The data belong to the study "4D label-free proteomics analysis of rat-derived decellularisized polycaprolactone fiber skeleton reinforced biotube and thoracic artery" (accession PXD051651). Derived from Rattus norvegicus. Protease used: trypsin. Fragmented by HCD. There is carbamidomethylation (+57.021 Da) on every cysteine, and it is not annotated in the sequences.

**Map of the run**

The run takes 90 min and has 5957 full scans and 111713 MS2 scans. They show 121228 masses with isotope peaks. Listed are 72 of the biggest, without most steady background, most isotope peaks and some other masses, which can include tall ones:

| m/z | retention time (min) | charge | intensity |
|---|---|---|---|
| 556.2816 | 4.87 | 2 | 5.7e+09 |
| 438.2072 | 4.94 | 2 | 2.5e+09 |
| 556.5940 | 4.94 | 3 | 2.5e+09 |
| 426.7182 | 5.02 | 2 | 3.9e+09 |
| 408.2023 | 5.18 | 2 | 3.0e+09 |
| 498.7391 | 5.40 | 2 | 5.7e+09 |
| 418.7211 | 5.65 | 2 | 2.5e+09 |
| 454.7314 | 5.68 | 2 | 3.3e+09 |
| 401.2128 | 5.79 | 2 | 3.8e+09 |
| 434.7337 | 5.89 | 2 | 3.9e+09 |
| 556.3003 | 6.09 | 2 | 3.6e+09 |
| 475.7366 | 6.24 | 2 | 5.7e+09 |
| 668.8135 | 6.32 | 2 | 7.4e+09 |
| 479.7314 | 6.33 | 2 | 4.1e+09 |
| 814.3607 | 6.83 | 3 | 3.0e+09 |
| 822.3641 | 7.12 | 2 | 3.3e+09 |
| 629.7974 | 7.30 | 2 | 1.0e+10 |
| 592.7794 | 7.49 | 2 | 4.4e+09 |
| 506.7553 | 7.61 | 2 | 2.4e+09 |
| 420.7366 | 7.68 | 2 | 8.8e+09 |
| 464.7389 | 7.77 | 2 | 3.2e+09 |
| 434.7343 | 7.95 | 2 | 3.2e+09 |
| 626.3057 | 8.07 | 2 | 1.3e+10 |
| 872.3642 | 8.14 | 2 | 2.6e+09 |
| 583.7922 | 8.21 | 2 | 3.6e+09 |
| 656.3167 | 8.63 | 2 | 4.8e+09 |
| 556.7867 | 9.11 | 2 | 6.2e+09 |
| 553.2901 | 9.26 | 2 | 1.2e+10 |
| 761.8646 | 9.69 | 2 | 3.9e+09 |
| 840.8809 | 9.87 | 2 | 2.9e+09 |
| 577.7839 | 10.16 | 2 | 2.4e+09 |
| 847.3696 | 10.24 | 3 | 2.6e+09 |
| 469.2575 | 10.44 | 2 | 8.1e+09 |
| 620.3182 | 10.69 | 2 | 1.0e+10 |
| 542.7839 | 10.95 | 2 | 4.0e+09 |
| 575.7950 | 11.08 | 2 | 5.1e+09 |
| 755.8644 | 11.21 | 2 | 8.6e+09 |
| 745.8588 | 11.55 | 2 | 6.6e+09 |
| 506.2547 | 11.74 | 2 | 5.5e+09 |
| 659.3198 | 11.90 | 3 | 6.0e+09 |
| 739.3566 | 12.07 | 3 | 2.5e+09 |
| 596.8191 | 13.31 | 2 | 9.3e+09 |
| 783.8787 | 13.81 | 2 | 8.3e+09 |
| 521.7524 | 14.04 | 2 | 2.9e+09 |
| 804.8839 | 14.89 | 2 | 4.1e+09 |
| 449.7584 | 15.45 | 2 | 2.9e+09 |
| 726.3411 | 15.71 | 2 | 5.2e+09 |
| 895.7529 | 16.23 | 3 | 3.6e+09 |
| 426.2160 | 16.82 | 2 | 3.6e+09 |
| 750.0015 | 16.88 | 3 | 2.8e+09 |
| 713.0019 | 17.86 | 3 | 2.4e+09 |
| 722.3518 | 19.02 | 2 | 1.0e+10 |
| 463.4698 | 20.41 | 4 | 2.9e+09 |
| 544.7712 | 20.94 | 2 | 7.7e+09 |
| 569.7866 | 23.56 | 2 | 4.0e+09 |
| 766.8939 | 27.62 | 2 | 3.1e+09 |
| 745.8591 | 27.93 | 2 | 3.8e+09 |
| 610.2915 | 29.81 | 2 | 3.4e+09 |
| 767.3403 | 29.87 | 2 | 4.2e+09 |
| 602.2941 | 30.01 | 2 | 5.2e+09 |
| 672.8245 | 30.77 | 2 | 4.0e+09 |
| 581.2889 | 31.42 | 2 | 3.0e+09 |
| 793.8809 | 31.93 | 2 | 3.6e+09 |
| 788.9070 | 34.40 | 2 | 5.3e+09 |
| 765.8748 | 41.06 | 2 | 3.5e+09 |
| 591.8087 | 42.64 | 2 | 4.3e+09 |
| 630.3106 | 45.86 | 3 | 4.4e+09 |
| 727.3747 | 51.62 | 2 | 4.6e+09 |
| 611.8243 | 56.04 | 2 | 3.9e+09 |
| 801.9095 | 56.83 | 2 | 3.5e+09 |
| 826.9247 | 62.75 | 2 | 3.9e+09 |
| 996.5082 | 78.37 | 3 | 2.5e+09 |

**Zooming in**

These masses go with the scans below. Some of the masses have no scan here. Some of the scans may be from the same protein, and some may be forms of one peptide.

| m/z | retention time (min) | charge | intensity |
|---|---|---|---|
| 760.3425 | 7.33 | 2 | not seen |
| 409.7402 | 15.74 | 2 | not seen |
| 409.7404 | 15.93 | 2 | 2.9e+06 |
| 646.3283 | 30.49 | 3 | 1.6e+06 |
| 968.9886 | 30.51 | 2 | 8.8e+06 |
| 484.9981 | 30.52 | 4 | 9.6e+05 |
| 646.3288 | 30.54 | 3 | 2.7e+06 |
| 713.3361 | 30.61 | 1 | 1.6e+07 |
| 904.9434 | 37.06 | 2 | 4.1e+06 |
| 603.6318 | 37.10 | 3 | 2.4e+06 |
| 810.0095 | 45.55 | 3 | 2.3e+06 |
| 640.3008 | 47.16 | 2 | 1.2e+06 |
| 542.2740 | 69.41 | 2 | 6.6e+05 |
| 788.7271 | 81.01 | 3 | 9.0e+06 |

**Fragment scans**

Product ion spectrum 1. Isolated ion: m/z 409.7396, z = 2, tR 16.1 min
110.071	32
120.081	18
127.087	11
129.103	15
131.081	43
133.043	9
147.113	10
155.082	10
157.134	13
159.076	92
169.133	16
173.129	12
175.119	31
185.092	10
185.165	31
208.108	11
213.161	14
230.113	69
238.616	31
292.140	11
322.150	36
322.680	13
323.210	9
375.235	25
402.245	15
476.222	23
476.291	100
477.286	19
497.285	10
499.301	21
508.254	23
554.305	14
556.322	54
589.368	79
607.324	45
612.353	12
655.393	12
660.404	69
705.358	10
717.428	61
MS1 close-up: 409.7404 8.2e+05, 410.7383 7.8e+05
Fragment assignments: y1 +R 175.119, y3 +LS 375.235, y5 +LT 589.368, y6 +A 660.404, y7 +G 717.428, b2 +TG 159.076, b3 +A 230.113, a2 131.081
Best candidate: TGALTLSR
Probability: 99%

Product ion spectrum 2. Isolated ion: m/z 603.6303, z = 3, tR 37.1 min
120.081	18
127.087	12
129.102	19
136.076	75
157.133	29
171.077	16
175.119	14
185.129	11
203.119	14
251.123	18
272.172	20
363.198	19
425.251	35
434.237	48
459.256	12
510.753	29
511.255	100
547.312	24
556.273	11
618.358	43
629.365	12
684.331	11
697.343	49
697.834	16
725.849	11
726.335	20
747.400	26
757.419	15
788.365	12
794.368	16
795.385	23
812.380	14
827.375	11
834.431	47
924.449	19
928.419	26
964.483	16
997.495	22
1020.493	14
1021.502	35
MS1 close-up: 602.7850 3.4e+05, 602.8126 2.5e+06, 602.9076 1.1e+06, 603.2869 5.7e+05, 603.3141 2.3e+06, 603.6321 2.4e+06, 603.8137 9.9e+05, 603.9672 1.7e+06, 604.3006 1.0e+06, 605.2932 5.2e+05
Fragment assignments: y1 +R 175.119, y3 +ST 363.198, y4 +A 434.237, y6 +AL 618.358, y7 +E 747.400, y8 +S 834.431, y9 +Y 997.495, b5 556.273, b6 +Q 684.331, imm. Y 136.076
Best candidate: LNQEAQQYSEALASTR
Probability: 99%

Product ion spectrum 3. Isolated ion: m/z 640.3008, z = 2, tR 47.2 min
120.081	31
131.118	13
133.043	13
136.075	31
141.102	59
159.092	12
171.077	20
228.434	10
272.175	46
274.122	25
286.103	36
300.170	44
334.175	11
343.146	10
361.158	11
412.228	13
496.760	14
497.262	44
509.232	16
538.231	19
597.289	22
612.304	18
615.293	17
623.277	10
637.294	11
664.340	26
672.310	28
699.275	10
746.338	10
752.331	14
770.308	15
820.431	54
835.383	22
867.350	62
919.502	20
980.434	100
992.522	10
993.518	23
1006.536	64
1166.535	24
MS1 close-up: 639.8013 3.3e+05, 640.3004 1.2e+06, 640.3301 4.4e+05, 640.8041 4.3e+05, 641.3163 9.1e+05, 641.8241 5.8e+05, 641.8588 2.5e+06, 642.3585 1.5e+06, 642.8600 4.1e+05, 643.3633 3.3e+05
Fragment assignments: y5 538.231, y6 +V 637.294, y7 +D 752.331, y8 +D 867.350, y9 +L 980.434, y10 +W 1166.535, b2 +IW 300.170, a2 272.175, imm. C(cam) 133.043, imm. W 159.092
Best candidate: IWLDDVSCSGK
Probability: 99%

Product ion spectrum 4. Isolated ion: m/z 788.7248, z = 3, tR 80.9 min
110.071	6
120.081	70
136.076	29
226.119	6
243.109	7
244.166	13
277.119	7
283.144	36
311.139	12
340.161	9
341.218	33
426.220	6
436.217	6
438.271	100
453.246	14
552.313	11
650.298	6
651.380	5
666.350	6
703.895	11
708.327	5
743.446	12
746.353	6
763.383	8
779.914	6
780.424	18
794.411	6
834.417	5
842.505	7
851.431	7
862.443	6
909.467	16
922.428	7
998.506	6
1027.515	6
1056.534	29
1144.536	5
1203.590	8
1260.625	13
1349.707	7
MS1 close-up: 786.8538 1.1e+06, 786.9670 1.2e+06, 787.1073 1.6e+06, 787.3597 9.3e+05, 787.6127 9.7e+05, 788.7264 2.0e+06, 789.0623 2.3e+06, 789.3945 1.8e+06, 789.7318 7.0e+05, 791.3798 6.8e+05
Fragment assignments: y2 +PK 244.166, y3 +P 341.218, y4 +P 438.271, y6 +NV 651.380, y7 +E 780.424, y8 +E 909.467, y9 +F 1056.534, y10 +F 1203.590, y11 +G 1260.625, y19++ 1027.515, b2 +YF 311.139, b6 650.298, b7 +I 763.383, b8 +V 862.443, b7-NH3 746.353, b11-NH3 1144.536, a2 283.144, int(PAG) 226.119, int(NQ) 243.109, int(FE) 277.119, int(PAGN) 340.161, int(PAGNI) 453.246, int(PAGNIV) 552.313, imm. F 120.081, imm. Y 136.076
Best candidate: YFPAGNIVNQGFFEENVPPPK
Probability: 99%

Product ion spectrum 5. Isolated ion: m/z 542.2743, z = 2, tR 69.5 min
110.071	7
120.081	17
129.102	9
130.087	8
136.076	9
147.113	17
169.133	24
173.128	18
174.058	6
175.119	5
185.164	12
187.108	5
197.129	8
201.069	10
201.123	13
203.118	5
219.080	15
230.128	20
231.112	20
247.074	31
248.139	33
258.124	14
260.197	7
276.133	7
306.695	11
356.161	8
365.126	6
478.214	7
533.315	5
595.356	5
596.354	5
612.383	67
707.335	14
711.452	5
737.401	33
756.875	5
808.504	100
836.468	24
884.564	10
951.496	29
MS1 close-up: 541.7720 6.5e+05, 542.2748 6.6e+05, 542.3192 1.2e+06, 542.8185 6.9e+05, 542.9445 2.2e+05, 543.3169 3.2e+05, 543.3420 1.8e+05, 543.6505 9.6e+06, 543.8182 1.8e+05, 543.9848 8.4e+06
Fragment assignments: y1 +K 147.113, y2 +I 260.197, y6 737.401, y7 +V 836.468, y8 +D 951.496, b2 +MD 247.074, y1-H2O 129.102, y1-NH3 130.087, a2 219.080, int(GCF) 365.126, int(GCFI) 478.214, imm. F 120.081
Best candidate: MDVGCFIIK as its M+1 isotope
Probability: 99%

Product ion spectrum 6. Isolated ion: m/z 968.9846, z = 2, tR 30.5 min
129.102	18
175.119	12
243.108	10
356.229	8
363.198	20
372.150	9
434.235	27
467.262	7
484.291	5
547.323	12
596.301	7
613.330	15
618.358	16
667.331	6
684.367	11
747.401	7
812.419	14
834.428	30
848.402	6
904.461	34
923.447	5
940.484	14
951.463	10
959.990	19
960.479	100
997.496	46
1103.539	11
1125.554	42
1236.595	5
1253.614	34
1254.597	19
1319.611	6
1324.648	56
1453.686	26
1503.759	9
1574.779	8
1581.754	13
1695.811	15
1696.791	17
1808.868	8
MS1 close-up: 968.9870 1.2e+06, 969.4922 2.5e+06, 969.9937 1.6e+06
Compared with scan 2, this peptide measures about 128.09 Da heavier. Shared peaks include scan 2's y1, y3, y4, y6, y7, y8 and y9. Moved by the same mass: scan 2's b5 to 684.367 (b6 here), b6 to 812.419 (b7 here).
Fragment assignments: y1 +R 175.119, y3 +ST 363.198, y4 +A 434.235, y5 +L 547.323, y6 +A 618.358, y7 +E 747.401, y8 +S 834.428, y9 +Y 997.496, y10 +Q 1125.554, y11 +Q 1253.614, y12 +A 1324.648, y13 +E 1453.686, y14 +Q 1581.754, y15 +N 1695.811, y15++ 848.402, y16 +L 1808.868, b3 +KLN 356.229, b4 +Q 484.291, b5 +E 613.330, b6 +A 684.367, b7 +Q 812.419, b8 +Q 940.484, b9 +Y 1103.539, b11 +SE 1319.611, b13 +AL 1503.759, b14 +A 1574.779, y11-NH3 1236.595, b4-NH3 467.262, b5-NH3 596.301, b8-NH3 923.447, p-H2O++ 959.990, p-NH3++ 960.479, int(NQ) 243.108, int(NQE) 372.150
Best candidate: KLNQEAQQYSEALASTR
Probability: 99%

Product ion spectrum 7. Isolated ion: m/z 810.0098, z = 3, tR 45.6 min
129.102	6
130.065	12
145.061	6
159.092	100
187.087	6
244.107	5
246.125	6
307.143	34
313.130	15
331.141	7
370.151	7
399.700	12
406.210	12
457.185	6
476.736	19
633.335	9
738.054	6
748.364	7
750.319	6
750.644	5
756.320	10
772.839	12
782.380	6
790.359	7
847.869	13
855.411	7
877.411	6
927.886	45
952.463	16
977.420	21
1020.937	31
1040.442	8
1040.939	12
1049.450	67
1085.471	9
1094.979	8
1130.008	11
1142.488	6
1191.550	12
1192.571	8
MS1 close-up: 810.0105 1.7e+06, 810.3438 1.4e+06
Fragment assignments: y2 +CK 307.143, y3 +V 406.210, y5 +QV 633.335, y6 +D 748.364, y7 +E 877.411, y13++ 790.359, y14++ +D 847.869, y15++ +C 927.886, y16++ +V 977.420, y17++ +S 1020.937, y18++ +G 1049.450, y19++ +W 1142.488, b2 +GS 145.061, b3 +W 331.141, y1-H2O 129.102, y18-H2O++ 1040.442, y18-NH3++ 1040.939, b3-H2O 313.130, b4-H2O 370.151, b5-H2O 457.185, int(WG) 244.107, imm. W 159.092
Best candidate: GSWGSVCDDSWGEKEDQVVCK
Probability: 99%

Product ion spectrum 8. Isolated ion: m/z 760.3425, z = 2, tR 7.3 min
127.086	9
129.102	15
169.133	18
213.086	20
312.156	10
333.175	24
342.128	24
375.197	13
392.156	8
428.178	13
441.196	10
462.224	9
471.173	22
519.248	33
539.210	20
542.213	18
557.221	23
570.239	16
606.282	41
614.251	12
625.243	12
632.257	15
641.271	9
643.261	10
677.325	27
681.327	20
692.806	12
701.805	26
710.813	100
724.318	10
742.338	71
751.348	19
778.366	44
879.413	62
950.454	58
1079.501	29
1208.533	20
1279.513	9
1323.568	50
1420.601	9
Fragment assignments: y4 375.197, y5 +S 462.224, y6 +G 519.248, y7 +S 606.282, y8 +A 677.325, y9 +T 778.366, y10 +T 879.413, y11 +A 950.454, y12 +E 1079.501, y13 +E 1208.533, y14 +D 1323.568, y15 +P 1420.601, y15++ 710.813, b3 +VPD 312.156, b4 +E 441.196, b5 +E 570.239, b6 +A 641.271, b7 +T 742.338, y1-H2O 129.102, y15-H2O++ 701.805, b7-H2O 724.318, a2 169.133, p-H2O++ 751.348, int(PD) 213.086, int(PDE) 342.128, int(PDEE) 471.173
Best candidate: VPDEEATTASGSGGNK
Probability: 90%

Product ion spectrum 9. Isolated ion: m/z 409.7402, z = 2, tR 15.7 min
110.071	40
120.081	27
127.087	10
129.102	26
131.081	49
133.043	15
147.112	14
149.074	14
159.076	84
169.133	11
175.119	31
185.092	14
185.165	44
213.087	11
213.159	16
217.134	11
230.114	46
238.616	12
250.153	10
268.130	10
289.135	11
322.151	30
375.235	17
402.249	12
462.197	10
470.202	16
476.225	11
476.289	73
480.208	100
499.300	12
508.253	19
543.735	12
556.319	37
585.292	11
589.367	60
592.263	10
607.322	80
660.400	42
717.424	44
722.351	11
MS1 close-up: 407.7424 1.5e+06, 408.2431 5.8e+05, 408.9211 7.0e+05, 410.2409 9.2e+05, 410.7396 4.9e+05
The same precursor as scan 1 and at about the same time. Shared peaks include scan 1's b2, b3, y1, y3, y5, y6 and y7.
Fragment assignments: y1 +R 175.119, y3 +LS 375.235, y5 +LT 589.367, y6 +A 660.400, y7 +G 717.424, b2 +TG 159.076, b3 +A 230.114, a2 131.081
Best candidate: TGALTLSR
Probability: 99%

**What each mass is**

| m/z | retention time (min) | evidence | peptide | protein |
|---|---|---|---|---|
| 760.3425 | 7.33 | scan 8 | VPDEEATTASGSGGNK | Spn |
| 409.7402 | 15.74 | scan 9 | TGALTLSR | Spn |
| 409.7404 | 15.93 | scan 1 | TGALTLSR | Spn |
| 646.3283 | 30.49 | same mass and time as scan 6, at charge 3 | KLNQEAQQYSEALASTR | Glipr2 |
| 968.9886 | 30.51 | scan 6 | KLNQEAQQYSEALASTR | Glipr2 |
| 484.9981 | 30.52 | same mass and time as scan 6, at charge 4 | KLNQEAQQYSEALASTR | Glipr2 |
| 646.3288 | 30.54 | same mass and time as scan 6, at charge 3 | KLNQEAQQYSEALASTR | Glipr2 |
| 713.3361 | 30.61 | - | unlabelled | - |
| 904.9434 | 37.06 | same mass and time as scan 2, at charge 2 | LNQEAQQYSEALASTR | Glipr2 |
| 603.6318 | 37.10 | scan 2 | LNQEAQQYSEALASTR | Glipr2 |
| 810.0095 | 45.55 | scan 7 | GSWGSVCDDSWGEKEDQVVCK | Cd5l |
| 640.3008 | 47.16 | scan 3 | IWLDDVSCSGK | Cd5l |
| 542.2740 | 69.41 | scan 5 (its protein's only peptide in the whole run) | MDVGCFIIK as its M+1 isotope | Adgre1 (rests on one peptide) |
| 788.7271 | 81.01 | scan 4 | YFPAGNIVNQGFFEENVPPPK | Glipr2 |

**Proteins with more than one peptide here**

- Scans 1, 8 and 9: 2 peptides of Leukosialin (Spn, P13838). These scans cover residues 262-269 and 286-301 of its 378 residues.
- Scans 2, 4 and 6: 3 peptides of Golgi-associated plant pathogenesis-related protein 1 (Glipr2, A0A8I5ZKH6). These scans cover residues 50-66 and 149-169 of its 178 residues.
- Scans 3 and 7: 2 peptides of Cd5 molecule-like (Cd5l, A6J603). These scans cover residues 261-281 and 306-316 of its 346 residues.